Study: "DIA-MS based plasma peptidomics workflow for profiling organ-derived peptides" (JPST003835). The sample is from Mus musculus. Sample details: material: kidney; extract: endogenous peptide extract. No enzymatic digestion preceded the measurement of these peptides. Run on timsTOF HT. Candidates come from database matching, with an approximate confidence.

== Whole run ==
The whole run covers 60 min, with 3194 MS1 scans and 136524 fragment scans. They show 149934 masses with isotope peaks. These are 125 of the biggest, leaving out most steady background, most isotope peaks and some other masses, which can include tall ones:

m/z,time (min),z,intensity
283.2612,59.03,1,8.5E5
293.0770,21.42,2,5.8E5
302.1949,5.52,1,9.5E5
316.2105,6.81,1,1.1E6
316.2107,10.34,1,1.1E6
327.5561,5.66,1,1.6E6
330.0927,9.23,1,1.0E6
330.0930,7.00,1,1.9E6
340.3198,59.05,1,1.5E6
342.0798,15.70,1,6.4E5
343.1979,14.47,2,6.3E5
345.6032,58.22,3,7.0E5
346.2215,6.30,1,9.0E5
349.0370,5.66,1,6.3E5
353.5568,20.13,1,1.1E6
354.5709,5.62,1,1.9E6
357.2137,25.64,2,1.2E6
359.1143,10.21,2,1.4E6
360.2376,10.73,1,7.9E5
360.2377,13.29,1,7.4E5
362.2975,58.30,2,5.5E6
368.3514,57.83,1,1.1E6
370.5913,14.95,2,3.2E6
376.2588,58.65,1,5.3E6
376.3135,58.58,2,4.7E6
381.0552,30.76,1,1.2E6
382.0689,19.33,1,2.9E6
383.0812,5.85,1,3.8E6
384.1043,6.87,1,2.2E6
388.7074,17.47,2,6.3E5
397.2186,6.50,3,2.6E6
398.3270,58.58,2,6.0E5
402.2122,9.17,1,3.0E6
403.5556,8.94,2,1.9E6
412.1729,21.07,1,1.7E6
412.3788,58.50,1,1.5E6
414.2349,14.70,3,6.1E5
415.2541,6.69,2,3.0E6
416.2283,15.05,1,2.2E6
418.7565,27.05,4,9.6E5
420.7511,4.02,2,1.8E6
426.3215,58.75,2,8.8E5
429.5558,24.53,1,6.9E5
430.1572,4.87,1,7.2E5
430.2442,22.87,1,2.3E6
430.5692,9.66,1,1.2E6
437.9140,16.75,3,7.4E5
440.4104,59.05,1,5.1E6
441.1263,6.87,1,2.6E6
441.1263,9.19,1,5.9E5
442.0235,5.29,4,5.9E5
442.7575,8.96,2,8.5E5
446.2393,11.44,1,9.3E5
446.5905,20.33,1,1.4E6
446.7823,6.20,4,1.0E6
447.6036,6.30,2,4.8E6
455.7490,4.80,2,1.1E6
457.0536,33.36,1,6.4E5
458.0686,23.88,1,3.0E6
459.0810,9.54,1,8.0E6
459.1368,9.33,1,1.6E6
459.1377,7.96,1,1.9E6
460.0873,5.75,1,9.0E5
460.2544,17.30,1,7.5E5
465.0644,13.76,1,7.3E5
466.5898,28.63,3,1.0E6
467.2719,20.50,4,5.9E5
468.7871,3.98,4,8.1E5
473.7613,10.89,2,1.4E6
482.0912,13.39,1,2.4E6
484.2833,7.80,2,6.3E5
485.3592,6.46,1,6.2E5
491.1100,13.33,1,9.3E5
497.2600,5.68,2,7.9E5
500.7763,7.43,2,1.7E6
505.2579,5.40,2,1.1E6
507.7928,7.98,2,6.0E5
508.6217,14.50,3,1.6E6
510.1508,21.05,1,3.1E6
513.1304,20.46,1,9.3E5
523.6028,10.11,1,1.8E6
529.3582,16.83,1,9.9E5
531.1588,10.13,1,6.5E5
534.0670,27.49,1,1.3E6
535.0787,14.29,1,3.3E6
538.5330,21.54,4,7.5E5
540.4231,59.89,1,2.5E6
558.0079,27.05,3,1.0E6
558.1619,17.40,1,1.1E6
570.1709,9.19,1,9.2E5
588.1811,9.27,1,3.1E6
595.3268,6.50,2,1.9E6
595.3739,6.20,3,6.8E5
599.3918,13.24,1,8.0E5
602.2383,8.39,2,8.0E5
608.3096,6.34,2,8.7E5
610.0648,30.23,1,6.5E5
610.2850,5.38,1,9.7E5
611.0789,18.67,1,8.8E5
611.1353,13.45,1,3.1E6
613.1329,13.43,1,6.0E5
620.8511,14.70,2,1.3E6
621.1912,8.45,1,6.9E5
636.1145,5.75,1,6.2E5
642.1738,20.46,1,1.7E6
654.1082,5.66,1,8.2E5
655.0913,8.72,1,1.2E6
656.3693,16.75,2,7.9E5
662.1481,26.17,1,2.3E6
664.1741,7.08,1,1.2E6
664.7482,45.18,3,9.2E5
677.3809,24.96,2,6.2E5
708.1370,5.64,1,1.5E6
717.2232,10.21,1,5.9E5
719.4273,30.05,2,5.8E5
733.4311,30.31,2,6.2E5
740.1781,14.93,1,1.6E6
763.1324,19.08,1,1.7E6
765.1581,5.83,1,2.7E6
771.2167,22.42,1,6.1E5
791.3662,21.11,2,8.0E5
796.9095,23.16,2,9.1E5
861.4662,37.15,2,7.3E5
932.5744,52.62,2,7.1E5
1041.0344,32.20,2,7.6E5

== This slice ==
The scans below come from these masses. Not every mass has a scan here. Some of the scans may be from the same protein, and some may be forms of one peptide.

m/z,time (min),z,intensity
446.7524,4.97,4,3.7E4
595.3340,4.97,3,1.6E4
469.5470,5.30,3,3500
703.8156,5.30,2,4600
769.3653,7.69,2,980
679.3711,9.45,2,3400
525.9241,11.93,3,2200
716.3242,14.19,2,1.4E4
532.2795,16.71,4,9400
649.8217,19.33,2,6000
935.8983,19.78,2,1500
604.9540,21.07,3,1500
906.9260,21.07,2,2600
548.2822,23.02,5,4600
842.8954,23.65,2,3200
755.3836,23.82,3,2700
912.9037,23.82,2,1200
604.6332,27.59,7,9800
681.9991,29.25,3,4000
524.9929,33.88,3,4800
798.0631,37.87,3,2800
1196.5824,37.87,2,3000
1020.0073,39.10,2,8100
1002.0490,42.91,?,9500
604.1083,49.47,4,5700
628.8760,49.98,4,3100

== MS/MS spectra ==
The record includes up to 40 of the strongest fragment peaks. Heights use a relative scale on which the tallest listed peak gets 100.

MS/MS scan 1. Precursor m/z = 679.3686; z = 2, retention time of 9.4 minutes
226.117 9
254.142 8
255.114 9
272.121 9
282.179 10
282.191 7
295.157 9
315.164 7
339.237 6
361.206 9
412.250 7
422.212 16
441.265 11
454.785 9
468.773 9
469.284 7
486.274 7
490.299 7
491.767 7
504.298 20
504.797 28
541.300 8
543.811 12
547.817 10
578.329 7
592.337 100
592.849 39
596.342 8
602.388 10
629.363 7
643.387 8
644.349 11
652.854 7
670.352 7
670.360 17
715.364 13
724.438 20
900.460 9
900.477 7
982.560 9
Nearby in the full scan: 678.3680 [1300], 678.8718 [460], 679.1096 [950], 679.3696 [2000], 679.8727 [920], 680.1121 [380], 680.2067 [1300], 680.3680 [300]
Suggested sequence: SSPSVKEGKPLASA
How sure: highly likely
From: N-acetylneuraminate lyase (Npl, Q9DCJ9)
Fragment ions: 272.12 [b3]; 282.18 [int. PLA]; 315.16 [int. KEG]; 339.24 [int. KPL]; 361.21 [y4]; 541.30 [int. PSVKE]; 543.81 [y11++]; 592.34 [y12++]; 643.39 [y7]; 670.36 [parent-H2O++]; 715.36 [b7]; 900.48 [b9]; 982.56 [y10-NH3]

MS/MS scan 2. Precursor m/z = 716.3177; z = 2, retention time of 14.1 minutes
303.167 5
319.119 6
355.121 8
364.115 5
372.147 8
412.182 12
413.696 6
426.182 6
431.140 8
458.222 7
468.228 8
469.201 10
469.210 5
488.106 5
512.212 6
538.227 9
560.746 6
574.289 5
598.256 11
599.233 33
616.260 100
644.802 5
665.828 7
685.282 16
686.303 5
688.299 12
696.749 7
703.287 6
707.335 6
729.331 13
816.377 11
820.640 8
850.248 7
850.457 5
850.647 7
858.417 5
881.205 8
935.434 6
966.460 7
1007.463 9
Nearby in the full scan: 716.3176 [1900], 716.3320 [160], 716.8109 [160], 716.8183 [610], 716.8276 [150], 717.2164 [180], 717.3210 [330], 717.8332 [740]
Suggested sequence: DQQTTELPAENGE
How sure: highly likely
From: Non-histone chromosomal protein HMG-14 (Hmgn1, P18608)
Fragment ions: 319.12 [y3]; 355.12 [b3-NH3]; 372.15 [b3]; 412.18 [int. PAEN]; 431.14 [y4-NH3]; 469.20 [int. PAENG]; 598.26 [y6-H2O]; 599.23 [y6-NH3]; 616.26 [y6]; 685.28 [b6-H2O]; 703.29 [b6]; 729.33 [y7]; 816.38 [b7]; 966.46 [b9-H2O]

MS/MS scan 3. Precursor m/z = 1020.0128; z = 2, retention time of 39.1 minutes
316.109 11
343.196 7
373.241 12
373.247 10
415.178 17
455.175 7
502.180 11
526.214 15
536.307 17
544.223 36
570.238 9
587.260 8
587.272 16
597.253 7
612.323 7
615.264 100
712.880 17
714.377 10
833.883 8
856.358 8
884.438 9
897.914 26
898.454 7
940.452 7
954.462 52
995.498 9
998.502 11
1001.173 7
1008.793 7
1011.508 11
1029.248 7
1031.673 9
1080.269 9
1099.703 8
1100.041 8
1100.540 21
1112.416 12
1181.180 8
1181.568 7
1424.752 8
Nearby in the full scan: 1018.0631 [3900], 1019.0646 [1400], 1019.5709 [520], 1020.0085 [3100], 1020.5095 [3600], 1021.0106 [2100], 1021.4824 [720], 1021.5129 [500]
Suggested sequence: AEDLDAPGSPNSHIVYQLL
How sure: highly likely
From: Cadherin-16 (Cdh16, O88338)
Fragment ions: 316.11 [b3]; 373.25 [y3]; 526.21 [b5-H2O]; 536.31 [y4]; 544.22 [b5]; 597.25 [b6-H2O]; 615.26 [b6]; 712.88 [y13++]; 833.88 [b16++]; 856.36 [b9]; 897.91 [b17++]; 954.46 [b18++]; 1011.51 [parent-NH3++]; 1424.75 [y13]

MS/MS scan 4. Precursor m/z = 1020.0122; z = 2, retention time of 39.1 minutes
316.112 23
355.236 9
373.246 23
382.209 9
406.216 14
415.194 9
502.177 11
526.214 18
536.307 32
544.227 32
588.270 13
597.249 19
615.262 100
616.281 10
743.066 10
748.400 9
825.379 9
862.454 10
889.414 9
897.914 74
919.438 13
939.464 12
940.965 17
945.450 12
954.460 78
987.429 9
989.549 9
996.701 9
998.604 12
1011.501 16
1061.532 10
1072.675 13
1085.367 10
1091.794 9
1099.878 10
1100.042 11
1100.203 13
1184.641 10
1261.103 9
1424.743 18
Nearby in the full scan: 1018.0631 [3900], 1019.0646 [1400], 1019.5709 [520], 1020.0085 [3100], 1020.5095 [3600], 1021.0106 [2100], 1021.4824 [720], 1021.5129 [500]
Same precursor as scan 3 and at about the same time. The peaks in common include that scan's b3, b5, b6, b17++, b18++, y3, y4 and y13.
Suggested sequence: AEDLDAPGSPNSHIVYQLL
How sure: highly likely
From: Cadherin-16 (Cdh16, O88338)
Fragment ions: 316.11 [b3]; 355.24 [y3-H2O]; 373.25 [y3]; 526.21 [b5-H2O]; 536.31 [y4]; 544.23 [b5]; 597.25 [b6-H2O]; 615.26 [b6]; 748.40 [y14++]; 825.38 [b16-NH3++]; 862.45 [y16++]; 889.41 [b17-NH3++]; 897.91 [b17++]; 945.45 [b18-H2O++]; 954.46 [b18++]; 1011.50 [parent-NH3++]; 1424.74 [y13]

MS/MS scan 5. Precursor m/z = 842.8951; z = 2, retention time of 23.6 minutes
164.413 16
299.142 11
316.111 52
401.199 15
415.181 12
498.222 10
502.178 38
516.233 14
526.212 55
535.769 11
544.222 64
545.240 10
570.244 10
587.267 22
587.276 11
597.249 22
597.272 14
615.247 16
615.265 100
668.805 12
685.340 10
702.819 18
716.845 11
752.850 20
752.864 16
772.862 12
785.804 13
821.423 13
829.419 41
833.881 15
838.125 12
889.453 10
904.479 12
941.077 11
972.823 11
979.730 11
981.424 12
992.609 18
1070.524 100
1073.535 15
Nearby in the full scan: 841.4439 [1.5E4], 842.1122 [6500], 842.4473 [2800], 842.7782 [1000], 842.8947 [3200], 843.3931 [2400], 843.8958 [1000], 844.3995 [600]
Relative to scan 4, the neutral mass is about 354.23 Da lighter. Shared peaks include scan 4's b3, b5 and b6. Shifted by that mass, divided by the ion's charge: that scan's y13 to 1070.52 (y10 here), y16++ to 685.34 (y13++ here).
Suggested sequence: AEDLDAPGSPNSHIVY
How sure: highly likely
From: Cadherin-16 (Cdh16, O88338)
Fragment ions: 316.11 [b3]; 415.18 [int. DLDA]; 526.21 [b5-H2O]; 535.77 [y10++]; 544.22 [b5]; 587.27 [a6]; 597.25 [b6-H2O]; 615.27 [b6]; 685.34 [y13++]; 702.82 [b14++]; 829.42 [y7]; 833.88 [parent-H2O++]; 1070.52 [y10]

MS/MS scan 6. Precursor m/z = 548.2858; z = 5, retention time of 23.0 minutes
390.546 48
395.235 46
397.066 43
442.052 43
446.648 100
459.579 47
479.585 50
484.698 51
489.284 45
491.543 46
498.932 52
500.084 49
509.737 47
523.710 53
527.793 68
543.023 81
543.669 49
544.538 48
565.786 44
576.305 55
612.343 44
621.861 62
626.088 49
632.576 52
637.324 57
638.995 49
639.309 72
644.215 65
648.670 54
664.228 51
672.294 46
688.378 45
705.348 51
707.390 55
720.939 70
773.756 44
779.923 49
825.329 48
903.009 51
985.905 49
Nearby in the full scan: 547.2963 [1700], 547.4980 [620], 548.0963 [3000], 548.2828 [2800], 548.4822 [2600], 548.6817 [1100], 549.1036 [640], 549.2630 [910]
Suggested sequence: no peptide assigned

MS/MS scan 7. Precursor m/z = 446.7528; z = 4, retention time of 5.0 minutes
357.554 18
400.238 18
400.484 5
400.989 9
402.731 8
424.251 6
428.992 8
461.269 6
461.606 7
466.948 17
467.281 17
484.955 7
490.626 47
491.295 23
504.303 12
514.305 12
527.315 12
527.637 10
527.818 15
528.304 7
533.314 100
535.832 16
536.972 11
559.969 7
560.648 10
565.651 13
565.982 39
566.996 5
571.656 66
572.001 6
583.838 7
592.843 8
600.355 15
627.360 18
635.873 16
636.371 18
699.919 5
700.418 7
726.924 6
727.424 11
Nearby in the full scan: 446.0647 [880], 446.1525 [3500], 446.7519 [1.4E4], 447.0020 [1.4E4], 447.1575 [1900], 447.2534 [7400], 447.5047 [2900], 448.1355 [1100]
Suggested sequence: ADGAAKAEPKRRSARLS
How sure: almost certain
From: Non-histone chromosomal protein HMG-14 (Hmgn1, P18608)
Fragment ions: 357.55 [y9+++]; 400.24 [y15++++]; 424.25 [y11+++]; 428.99 [y16++++]; 466.95 [y12+++]; 467.28 [y12+++ isotope]; 490.63 [y13+++]; 514.31 [y14+++]; 527.32 [y9-NH3++]; 527.82 [y9-NH3++ isotope]; 533.31 [y5]; 535.83 [y9++]; 571.66 [y16+++]; 600.36 [y10++]; 627.36 [y11-NH3++]; 635.87 [y11++]; 636.37 [y11++ isotope]; 699.92 [y12++]; 700.42 [y12++ isotope]; 726.92 [y13-NH3++]

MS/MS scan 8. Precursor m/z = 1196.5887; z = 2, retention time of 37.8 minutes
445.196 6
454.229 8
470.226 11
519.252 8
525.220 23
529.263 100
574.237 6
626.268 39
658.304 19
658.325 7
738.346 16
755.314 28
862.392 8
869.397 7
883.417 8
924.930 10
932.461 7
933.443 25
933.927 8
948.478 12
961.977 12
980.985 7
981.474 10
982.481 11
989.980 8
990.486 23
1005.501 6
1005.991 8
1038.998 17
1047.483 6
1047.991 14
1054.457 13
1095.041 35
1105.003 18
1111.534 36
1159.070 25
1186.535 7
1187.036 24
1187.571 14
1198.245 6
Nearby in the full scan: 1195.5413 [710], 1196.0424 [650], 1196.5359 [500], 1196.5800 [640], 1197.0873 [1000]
Suggested sequence: GLPDSPGNPLPDKELGFEPDIQG
How sure: almost certain
From: Barttin (Bsnd, Q8VIM4)
Fragment ions: 454.23 [int. PDIQ]; 470.23 [b5]; 529.26 [y5]; 658.30 [y6]; 738.35 [b8]; 862.39 [y8]; 932.46 [b18++]; 948.48 [b10]; 961.98 [y18++]; 980.99 [b19++]; 1005.50 [y19++]; 1095.04 [b21++]; 1111.53 [y21++]; 1159.07 [b22++]; 1187.57 [parent-H2O++]

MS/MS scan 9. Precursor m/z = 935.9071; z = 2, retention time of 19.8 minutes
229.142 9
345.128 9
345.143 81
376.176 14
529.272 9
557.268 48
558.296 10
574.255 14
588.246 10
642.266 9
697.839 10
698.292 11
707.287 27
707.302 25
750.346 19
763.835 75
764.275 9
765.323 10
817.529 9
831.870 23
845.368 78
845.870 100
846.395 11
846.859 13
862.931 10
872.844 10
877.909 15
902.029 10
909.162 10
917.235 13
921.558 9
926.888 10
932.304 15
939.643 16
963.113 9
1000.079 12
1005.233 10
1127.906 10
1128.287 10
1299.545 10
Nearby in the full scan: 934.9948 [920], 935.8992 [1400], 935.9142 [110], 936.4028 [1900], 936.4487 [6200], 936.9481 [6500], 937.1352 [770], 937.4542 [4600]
Suggested sequence: ARAEEPEQEEEDLYY
How sure: highly likely
From: Barttin (Bsnd, Q8VIM4)
Fragment ions: 345.14 [y2]; 529.27 [a5]; 557.27 [b5]; 698.29 [b12-H2O++]; 707.29 [b12++]; 763.84 [b13++]; 845.37 [b14++]; 845.87 [b14++ isotope]

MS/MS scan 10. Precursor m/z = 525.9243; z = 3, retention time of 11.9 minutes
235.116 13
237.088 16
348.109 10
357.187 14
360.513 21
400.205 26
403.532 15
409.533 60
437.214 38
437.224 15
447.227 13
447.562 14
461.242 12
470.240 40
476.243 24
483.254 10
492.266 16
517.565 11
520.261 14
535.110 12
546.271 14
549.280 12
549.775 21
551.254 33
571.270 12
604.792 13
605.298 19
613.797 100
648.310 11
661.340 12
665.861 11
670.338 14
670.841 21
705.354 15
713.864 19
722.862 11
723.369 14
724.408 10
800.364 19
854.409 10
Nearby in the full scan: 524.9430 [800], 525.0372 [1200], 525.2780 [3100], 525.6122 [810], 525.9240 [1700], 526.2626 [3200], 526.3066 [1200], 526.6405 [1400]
Suggested sequence: HAIDNPKPHSELSM
How sure: almost certain
From: von Willebrand factor A domain-containing protein 8 (Vwa8, Q8CC88)
Fragment ions: 237.09 [y2]; 437.21 [b4]; 437.22 [b8++]; 549.28 [b10++]; 551.25 [b5]; 604.79 [b11-H2O++]; 605.30 [b11-H2O++ isotope]; 613.80 [b11++]; 648.31 [b6]; 661.34 [b12-H2O++]; 670.34 [b12++]; 670.84 [b12++ isotope]; 705.35 [b13-NH3++]; 713.86 [b13++]; 800.36 [y7]

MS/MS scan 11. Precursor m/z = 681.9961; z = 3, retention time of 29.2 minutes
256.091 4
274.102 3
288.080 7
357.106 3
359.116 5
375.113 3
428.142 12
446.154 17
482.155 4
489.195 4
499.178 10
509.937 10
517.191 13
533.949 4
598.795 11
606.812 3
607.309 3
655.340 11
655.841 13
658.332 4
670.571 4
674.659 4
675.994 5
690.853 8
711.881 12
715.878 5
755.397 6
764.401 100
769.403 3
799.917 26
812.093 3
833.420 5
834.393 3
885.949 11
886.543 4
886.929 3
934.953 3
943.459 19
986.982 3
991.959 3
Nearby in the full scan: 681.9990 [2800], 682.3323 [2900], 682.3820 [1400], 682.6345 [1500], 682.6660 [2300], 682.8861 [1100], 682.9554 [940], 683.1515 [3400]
Suggested sequence: ASDGDAPGTANSDLRFHILS
How sure: highly likely
From: Cadherin-16 (Cdh16, O88338)
Fragment ions: 256.09 [b3-H2O]; 274.10 [b3]; 375.11 [int. SDGD]; 428.14 [b5-H2O]; 446.15 [b5]; 489.20 [a6]; 499.18 [b6-H2O]; 517.19 [b6]; 675.99 [parent-H2O+++]; 715.88 [y13++]; 755.40 [y14-H2O++]; 764.40 [y14++]; 799.92 [y15++]; 885.95 [y17++]; 934.95 [y18-NH3++]; 943.46 [y18++]; 986.98 [y19++]

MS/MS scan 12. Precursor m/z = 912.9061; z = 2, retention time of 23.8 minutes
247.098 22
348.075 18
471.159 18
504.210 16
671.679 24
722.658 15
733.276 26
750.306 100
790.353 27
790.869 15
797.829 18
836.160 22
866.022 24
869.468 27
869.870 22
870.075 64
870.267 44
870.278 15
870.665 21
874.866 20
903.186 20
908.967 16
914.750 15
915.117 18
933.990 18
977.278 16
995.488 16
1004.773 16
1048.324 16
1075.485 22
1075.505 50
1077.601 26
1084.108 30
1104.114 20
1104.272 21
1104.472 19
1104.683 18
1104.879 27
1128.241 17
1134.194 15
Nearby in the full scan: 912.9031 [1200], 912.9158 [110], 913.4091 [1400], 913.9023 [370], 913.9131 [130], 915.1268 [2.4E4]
Suggested sequence: [Gln->pyro-Glu]-QPAESLHTEVPENYGGN
How sure: about even
From: Cadherin-16 (Cdh16, O88338), if the peptide is right
Fragment ions: 733.28 [y7-NH3]; 750.31 [y7]; 1075.51 [b10]

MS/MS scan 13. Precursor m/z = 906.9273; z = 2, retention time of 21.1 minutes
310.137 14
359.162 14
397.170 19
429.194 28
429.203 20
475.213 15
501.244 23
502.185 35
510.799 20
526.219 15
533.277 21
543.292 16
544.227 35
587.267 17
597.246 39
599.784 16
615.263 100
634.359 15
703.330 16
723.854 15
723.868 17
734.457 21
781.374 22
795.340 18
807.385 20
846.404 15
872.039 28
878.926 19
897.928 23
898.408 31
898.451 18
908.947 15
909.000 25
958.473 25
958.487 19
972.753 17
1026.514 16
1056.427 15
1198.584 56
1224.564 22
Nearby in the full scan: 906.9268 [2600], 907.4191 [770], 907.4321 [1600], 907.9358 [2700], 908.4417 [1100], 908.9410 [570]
Compared with scan 5, this peptide measures about 128.06 Da heavier. Recurring here: that scan's b5 and b6. Moved by the same mass: scan 5's y10 to 1198.58 (y11 here).
Suggested sequence: AEDLDAPGSPNSHIVYQ
How sure: highly likely
From: Cadherin-16 (Cdh16, O88338)
Fragment ions: 310.14 [y2]; 429.19 [b4]; 526.22 [b5-H2O]; 544.23 [b5]; 587.27 [a6]; 597.25 [b6-H2O]; 615.26 [b6]; 897.93 [parent-H2O++]; 898.41 [parent-NH3++]; 1026.51 [y9-H2O]; 1198.58 [y11]

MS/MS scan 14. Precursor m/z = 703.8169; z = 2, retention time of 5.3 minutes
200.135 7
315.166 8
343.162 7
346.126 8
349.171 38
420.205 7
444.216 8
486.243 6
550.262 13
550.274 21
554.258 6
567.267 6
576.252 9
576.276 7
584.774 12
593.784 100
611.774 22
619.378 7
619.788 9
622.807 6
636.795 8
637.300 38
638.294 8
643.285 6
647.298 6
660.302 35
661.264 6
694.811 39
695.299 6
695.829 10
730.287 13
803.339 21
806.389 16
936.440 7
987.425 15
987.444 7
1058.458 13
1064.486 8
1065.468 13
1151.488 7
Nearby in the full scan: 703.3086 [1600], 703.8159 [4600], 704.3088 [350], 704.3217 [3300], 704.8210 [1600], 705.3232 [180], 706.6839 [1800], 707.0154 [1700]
Suggested sequence: SPASEEEKEAKSD
How sure: almost certain
From: Non-histone chromosomal protein HMG-14 (Hmgn1, P18608)
Fragment ions: 315.17 [a4]; 343.16 [b4]; 346.13 [int. SEE]; 349.17 [y3]; 420.21 [y4]; 576.25 [y10++]; 584.77 [b11-H2O++]; 593.78 [b11++]; 611.77 [y11++]; 637.30 [b12++]; 660.30 [y12++]; 694.81 [parent-H2O++]; 695.30 [parent-NH3++]; 730.29 [b7]; 806.39 [y7]; 987.43 [b9]; 1058.46 [b10]; 1064.49 [y9]; 1151.49 [y10]

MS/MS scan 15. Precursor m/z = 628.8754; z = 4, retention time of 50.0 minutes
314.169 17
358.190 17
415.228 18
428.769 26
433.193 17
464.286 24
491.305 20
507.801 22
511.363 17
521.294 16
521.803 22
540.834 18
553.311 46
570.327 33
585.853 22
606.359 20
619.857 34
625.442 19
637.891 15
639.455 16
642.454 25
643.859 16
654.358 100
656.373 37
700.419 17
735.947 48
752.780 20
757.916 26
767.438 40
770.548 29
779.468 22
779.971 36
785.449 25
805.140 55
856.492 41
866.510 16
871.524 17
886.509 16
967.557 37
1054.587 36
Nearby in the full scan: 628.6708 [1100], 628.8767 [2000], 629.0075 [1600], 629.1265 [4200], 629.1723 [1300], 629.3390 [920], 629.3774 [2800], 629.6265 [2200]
Suggested sequence: VGSAKAKELASPVFEEVKKLVGIL
How sure: highly likely
From: Tryptophan--tRNA ligase, mitochondrial (Wars2, Q9CYK1)
Fragment ions: 314.17 [int. ELA]; 521.80 [b11++]; 570.33 [b12++]; 619.86 [b13++]; 637.89 [y11++]; 642.45 [y6]; 735.95 [y13++]; 757.92 [b15++]; 770.55 [y7]; 779.47 [y14++]; 779.97 [y14++ isotope]; 805.14 [y23+++]; 866.51 [b9-H2O]; 871.52 [y16++]

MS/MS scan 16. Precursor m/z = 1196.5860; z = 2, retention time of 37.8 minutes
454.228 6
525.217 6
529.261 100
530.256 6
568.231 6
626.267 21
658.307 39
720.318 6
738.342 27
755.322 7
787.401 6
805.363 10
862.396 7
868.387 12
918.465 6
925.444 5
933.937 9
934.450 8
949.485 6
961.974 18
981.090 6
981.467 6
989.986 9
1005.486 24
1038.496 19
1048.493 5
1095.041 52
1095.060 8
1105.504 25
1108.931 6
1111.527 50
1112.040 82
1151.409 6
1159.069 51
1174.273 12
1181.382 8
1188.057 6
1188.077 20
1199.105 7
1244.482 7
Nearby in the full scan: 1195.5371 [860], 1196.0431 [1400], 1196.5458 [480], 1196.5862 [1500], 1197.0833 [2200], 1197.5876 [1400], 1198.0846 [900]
Same precursor as scan 8 and at about the same time. The peaks in common include that scan's b21++, b22++, y5, y6, y8, y18++, y19++ and y21++.
Suggested sequence: GLPDSPGNPLPDKELGFEPDIQG
How sure: almost certain
From: Barttin (Bsnd, Q8VIM4)
Fragment ions: 454.23 [int. PDIQ]; 529.26 [y5]; 568.23 [int. PDSPGN]; 658.31 [y6]; 720.32 [b8-H2O]; 738.34 [b8]; 805.36 [y7]; 862.40 [y8]; 961.97 [y18++]; 1005.49 [y19++]; 1038.50 [b20++]; 1095.04 [b21++]; 1111.53 [y21++]; 1159.07 [b22++]; 1188.08 [parent-NH3++]

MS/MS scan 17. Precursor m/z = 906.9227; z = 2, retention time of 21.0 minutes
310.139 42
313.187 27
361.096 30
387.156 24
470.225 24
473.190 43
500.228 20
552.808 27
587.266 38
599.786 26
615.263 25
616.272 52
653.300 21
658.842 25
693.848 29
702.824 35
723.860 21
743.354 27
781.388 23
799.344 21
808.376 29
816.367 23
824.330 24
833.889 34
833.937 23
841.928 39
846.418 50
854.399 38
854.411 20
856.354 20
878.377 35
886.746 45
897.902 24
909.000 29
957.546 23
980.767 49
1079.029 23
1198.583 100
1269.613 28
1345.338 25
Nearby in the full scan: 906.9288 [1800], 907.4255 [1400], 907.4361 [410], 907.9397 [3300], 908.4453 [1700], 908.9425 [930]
The same precursor as scan 13 and at about the same time. Shared peaks include that scan's b6, y2 and y11.
Suggested sequence: AEDLDAPGSPNSHIVYQ
How sure: highly likely
From: Cadherin-16 (Cdh16, O88338)
Fragment ions: 310.14 [y2]; 473.19 [int. EDLD]; 587.27 [a6]; 599.79 [y11++]; 615.26 [b6]; 702.82 [b14++]; 743.35 [b15-H2O++]; 833.89 [b16++]; 856.35 [b9]; 897.90 [parent-H2O++]; 1198.58 [y11]; 1269.61 [y12]

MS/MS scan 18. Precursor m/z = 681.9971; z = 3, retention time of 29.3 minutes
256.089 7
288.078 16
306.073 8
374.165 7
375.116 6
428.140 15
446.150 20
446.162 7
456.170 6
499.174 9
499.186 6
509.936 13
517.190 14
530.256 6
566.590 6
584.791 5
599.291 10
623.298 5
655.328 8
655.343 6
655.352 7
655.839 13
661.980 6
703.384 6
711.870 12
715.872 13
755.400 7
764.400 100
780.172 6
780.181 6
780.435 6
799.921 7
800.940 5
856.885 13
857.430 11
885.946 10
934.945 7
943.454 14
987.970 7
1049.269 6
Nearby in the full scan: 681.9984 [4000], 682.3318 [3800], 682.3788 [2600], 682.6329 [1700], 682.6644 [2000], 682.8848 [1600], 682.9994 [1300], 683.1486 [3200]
The same precursor as scan 11 and at about the same time. Recurring here: that scan's b5, b6, y13++, y14++, y15++, y17++ and y18++.
Suggested sequence: ASDGDAPGTANSDLRFHILS
How sure: highly likely
From: Cadherin-16 (Cdh16, O88338)
Fragment ions: 256.09 [b3-H2O]; 374.17 [int. TANS]; 375.12 [int. SDGD]; 428.14 [b5-H2O]; 446.15 [b5]; 499.17 [b6-H2O]; 517.19 [b6]; 715.87 [y13++]; 755.40 [y14-H2O++]; 764.40 [y14++]; 799.92 [y15++]; 856.89 [b17++]; 857.43 [y16++]; 885.95 [y17++]; 934.95 [y18-NH3++]; 943.45 [y18++]

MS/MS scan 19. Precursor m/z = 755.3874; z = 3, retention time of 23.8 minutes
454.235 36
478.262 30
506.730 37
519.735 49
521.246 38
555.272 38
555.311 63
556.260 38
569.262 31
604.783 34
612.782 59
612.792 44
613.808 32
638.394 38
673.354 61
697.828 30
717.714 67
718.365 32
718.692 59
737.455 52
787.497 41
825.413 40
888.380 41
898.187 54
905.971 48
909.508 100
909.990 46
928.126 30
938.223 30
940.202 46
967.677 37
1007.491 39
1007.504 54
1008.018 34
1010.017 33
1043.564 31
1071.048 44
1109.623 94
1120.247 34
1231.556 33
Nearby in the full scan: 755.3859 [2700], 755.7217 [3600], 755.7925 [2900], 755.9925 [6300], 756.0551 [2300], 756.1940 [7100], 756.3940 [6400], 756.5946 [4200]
Suggested sequence: LHSGATDSGETVSIGDVSYKLK
How sure: about even
From: von Willebrand factor A domain-containing protein 8 (Vwa8, Q8CC88), if the peptide is right
Fragment ions: 519.74 [b11-H2O++]; 555.31 [y10++]; 569.26 [b12-H2O++]; 612.78 [b13-H2O++]; 638.39 [y5]; 697.83 [b15-H2O++]; 737.46 [y6]; 909.51 [y8]; 1007.50 [y20++]; 1109.62 [y10]

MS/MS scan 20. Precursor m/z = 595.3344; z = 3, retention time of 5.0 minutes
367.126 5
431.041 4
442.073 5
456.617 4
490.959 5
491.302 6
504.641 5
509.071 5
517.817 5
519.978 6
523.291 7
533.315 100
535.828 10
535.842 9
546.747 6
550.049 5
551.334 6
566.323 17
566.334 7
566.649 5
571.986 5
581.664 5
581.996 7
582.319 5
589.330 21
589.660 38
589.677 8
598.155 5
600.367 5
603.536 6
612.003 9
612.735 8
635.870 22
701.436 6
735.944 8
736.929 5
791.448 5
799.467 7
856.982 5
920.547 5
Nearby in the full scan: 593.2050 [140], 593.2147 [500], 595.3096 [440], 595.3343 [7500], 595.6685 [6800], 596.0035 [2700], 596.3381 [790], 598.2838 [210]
Suggested sequence: ADGAAKAEPKRRSARLS
How sure: highly likely
From: Non-histone chromosomal protein HMG-14 (Hmgn1, P18608)
Fragment ions: 533.32 [y15+++]; 535.83 [y9++]; 589.33 [parent-H2O+++]; 589.66 [parent-NH3+++]; 635.87 [y11++]; 799.47 [y15++]; 856.98 [y16++]

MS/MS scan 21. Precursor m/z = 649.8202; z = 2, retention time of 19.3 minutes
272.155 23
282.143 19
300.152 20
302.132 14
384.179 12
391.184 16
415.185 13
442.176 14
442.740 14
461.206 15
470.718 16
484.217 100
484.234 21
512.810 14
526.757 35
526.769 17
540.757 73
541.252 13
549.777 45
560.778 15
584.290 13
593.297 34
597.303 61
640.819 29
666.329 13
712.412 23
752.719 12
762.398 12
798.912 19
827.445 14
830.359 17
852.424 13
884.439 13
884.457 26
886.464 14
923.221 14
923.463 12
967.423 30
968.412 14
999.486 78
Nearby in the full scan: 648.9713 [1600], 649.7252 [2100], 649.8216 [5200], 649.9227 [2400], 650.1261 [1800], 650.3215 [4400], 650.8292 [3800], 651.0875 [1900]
Suggested sequence: [Acetyl]-ASVDGDSRHLLS
How sure: almost certain
From: Neutral amino acid transporter 9 (Slc38a9, Q8BGD6)
Fragment ions: 282.14 [b3-H2O]; 300.15 [b3]; 415.19 [b4]; 442.74 [y8++]; 484.22 [b9++]; 540.76 [b10++]; 549.78 [y10++]; 584.29 [y11-H2O++]; 593.30 [y11++]; 597.30 [b11++]; 640.82 [parent-H2O++]; 712.41 [y6]; 827.45 [y7]; 830.36 [b8]; 884.46 [y8]; 967.42 [b9]; 999.49 [y9]

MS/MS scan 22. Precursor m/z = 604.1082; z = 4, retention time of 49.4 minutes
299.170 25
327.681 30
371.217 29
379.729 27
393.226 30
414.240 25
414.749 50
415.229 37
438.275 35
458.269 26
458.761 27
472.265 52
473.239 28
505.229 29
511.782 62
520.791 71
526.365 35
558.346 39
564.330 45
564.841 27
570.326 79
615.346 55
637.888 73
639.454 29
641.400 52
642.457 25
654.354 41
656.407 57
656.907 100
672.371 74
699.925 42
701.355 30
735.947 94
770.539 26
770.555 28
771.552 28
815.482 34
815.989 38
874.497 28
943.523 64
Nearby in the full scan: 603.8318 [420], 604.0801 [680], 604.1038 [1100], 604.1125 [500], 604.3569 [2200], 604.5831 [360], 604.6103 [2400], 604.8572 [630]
Relative to scan 15, the neutral mass is about 99.07 Da lighter. Recurring here: scan 15's y6, y7, y11++ and y13++. Shifted by that mass, divided by the ion's charge: scan 15's b11++ to 472.27 (b10++ here), b12++ to 520.79 (b11++ here), b13++ to 570.33 (b12++ here).
Suggested sequence: GSAKAKELASPVFEEVKKLVGIL
How sure: highly likely
From: Tryptophan--tRNA ligase, mitochondrial (Wars2, Q9CYK1)
Fragment ions: 327.68 [b7-H2O++]; 393.23 [b8++]; 415.23 [b5]; 472.27 [b10++]; 473.24 [int. PVFE]; 505.23 [int. VFEE]; 511.78 [b11-H2O++]; 520.79 [b11++]; 570.33 [b12++]; 637.89 [y11++]; 642.46 [y6]; 654.35 [b7-H2O]; 672.37 [b7]; 701.36 [int. PVFEEV]; 735.95 [y13++]; 770.56 [y7]; 943.52 [b10]

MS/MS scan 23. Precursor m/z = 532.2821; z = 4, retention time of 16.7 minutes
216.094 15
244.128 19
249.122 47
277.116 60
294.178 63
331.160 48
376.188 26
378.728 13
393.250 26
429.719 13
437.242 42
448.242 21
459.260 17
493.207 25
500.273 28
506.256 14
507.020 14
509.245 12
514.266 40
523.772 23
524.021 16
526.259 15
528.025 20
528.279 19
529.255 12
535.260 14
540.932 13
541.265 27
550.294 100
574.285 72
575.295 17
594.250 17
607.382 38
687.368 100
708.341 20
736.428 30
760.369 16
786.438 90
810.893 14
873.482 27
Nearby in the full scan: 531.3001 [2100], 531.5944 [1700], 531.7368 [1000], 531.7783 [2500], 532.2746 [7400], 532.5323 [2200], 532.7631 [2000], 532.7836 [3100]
Suggested sequence: NEHKGKYGIPEHETLVFK
How sure: highly likely
From: 2-acylglycerol O-acyltransferase 1 (Mogat1, Q91ZV4)
Fragment ions: 216.09 [a2]; 294.18 [y2]; 393.25 [y3]; 437.24 [y7++]; 493.21 [int. PEHE]; 509.25 [b4]; 514.27 [b9++]; 528.03 [parent-NH3++++]; 528.28 [parent-NH3++++ isotope]; 540.93 [b14+++]; 550.29 [y9++]; 594.25 [int. PEHET]; 607.38 [y5]; 736.43 [y6]; 760.37 [b13++]; 810.89 [b14++]; 873.48 [y7]
Another precursor seems to contribute: FEVIDKPQS/2 at m/z 531.78, with 277.12 [b2]; 331.16 [y3]; 376.19 [b3]; 459.26 [y4]; 574.29 [y5]; 687.37 [y6]; 786.44 [y7]

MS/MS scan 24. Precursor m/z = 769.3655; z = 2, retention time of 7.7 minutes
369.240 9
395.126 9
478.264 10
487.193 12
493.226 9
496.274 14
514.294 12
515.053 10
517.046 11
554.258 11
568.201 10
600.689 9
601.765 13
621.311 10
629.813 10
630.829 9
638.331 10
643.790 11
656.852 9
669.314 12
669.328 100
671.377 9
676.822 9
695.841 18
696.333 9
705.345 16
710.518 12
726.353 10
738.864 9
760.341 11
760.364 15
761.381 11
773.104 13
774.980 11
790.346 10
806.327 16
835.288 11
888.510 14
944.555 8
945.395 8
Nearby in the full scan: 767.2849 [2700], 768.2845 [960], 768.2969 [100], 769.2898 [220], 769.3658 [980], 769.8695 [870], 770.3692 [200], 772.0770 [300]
Suggested sequence: EAPVVVHRGSDENE
How sure: highly likely
From: Barttin (Bsnd, Q8VIM4)
Fragment ions: 478.26 [b5-H2O]; 496.27 [b5]; 629.81 [b12-H2O++]; 669.33 [y12++]; 695.84 [b13++]; 696.33 [y13-NH3++]; 760.36 [parent-H2O++]; 806.33 [y7]; 888.51 [b8]

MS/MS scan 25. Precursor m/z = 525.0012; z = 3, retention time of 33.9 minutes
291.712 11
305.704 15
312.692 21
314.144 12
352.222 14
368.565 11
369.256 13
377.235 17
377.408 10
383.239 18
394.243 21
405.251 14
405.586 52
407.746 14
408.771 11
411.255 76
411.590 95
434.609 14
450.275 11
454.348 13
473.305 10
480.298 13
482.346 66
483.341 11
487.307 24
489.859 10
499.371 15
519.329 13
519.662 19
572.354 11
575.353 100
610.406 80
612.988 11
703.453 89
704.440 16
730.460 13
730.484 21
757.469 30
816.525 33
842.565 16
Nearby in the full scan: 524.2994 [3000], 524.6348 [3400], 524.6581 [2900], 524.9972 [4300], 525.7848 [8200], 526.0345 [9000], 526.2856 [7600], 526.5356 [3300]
Suggested sequence: RVLIQFLKSSRLI
How sure: almost certain
From: Tyrosine-protein phosphatase non-receptor type 21 (Ptpn21, Q62136)
Fragment ions: 305.70 [b5++]; 352.22 [y6++]; 369.26 [b3]; 408.77 [y7++]; 454.35 [a4]; 473.31 [y8-H2O++]; 482.35 [b4]; 519.33 [parent-NH3+++]; 519.66 [parent-NH3+++ isotope]; 575.35 [y5]; 610.41 [b5]; 703.45 [y6]; 757.47 [b6]; 816.53 [y7]

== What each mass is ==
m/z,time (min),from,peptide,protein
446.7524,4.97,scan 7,ADGAAKAEPKRRSARLS,Hmgn1
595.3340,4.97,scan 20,ADGAAKAEPKRRSARLS,Hmgn1
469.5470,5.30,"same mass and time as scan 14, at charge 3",SPASEEEKEAKSD,Hmgn1
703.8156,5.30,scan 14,SPASEEEKEAKSD,Hmgn1
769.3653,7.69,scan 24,EAPVVVHRGSDENE,Bsnd
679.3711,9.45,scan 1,SSPSVKEGKPLASA,Npl
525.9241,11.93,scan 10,HAIDNPKPHSELSM,Vwa8
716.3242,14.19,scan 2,DQQTTELPAENGE,Hmgn1
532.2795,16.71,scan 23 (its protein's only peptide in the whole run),NEHKGKYGIPEHETLVFK,Mogat1 (rests on one peptide)
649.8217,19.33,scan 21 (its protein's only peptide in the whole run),[Acetyl]-ASVDGDSRHLLS,Slc38a9 (rests on one peptide)
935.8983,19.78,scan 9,ARAEEPEQEEEDLYY,Bsnd
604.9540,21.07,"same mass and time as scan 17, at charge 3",AEDLDAPGSPNSHIVYQ,Cdh16
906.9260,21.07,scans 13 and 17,AEDLDAPGSPNSHIVYQ,Cdh16
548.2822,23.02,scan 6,unlabelled,-
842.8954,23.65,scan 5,AEDLDAPGSPNSHIVY,Cdh16
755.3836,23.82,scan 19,LHSGATDSGETVSIGDVSYKLK (uncertain),"Vwa8, if the peptide is right"
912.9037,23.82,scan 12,[Gln->pyro-Glu]-QPAESLHTEVPENYGGN (uncertain),"Cdh16, if the peptide is right"
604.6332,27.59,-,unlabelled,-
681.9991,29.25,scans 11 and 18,ASDGDAPGTANSDLRFHILS,Cdh16
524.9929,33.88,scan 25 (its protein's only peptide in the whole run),RVLIQFLKSSRLI,Ptpn21 (rests on one peptide)
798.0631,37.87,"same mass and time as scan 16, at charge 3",GLPDSPGNPLPDKELGFEPDIQG,Bsnd
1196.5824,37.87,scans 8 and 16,GLPDSPGNPLPDKELGFEPDIQG,Bsnd
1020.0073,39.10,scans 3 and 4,AEDLDAPGSPNSHIVYQLL,Cdh16
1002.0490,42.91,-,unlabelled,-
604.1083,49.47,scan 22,GSAKAKELASPVFEEVKKLVGIL,Wars2
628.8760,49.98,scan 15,VGSAKAKELASPVFEEVKKLVGIL,Wars2

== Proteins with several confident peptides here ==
- Scans 2, 7, 14 and 20: 3 peptides of Non-histone chromosomal protein HMG-14 (Hmgn1, P18608). These scans cover residues 8-24, 67-79 and 84-96 of its 96 residues.
- Scans 3, 4, 5, 11, 13, 17 and 18: 4 peptides of Cadherin-16 (Cdh16, O88338). These scans cover residues 152-171 and 362-380 of its 830 residues. Scan 12 may belong here too.
- Scans 8, 9, 16 and 24: 3 peptides of Barttin (Bsnd, Q8VIM4). These scans cover residues 153-166 and 270-307 of its 307 residues.
- Scans 15 and 22: 2 peptides of Tryptophan--tRNA ligase, mitochondrial (Wars2, Q9CYK1). These scans cover residues 337-360 of its 360 residues.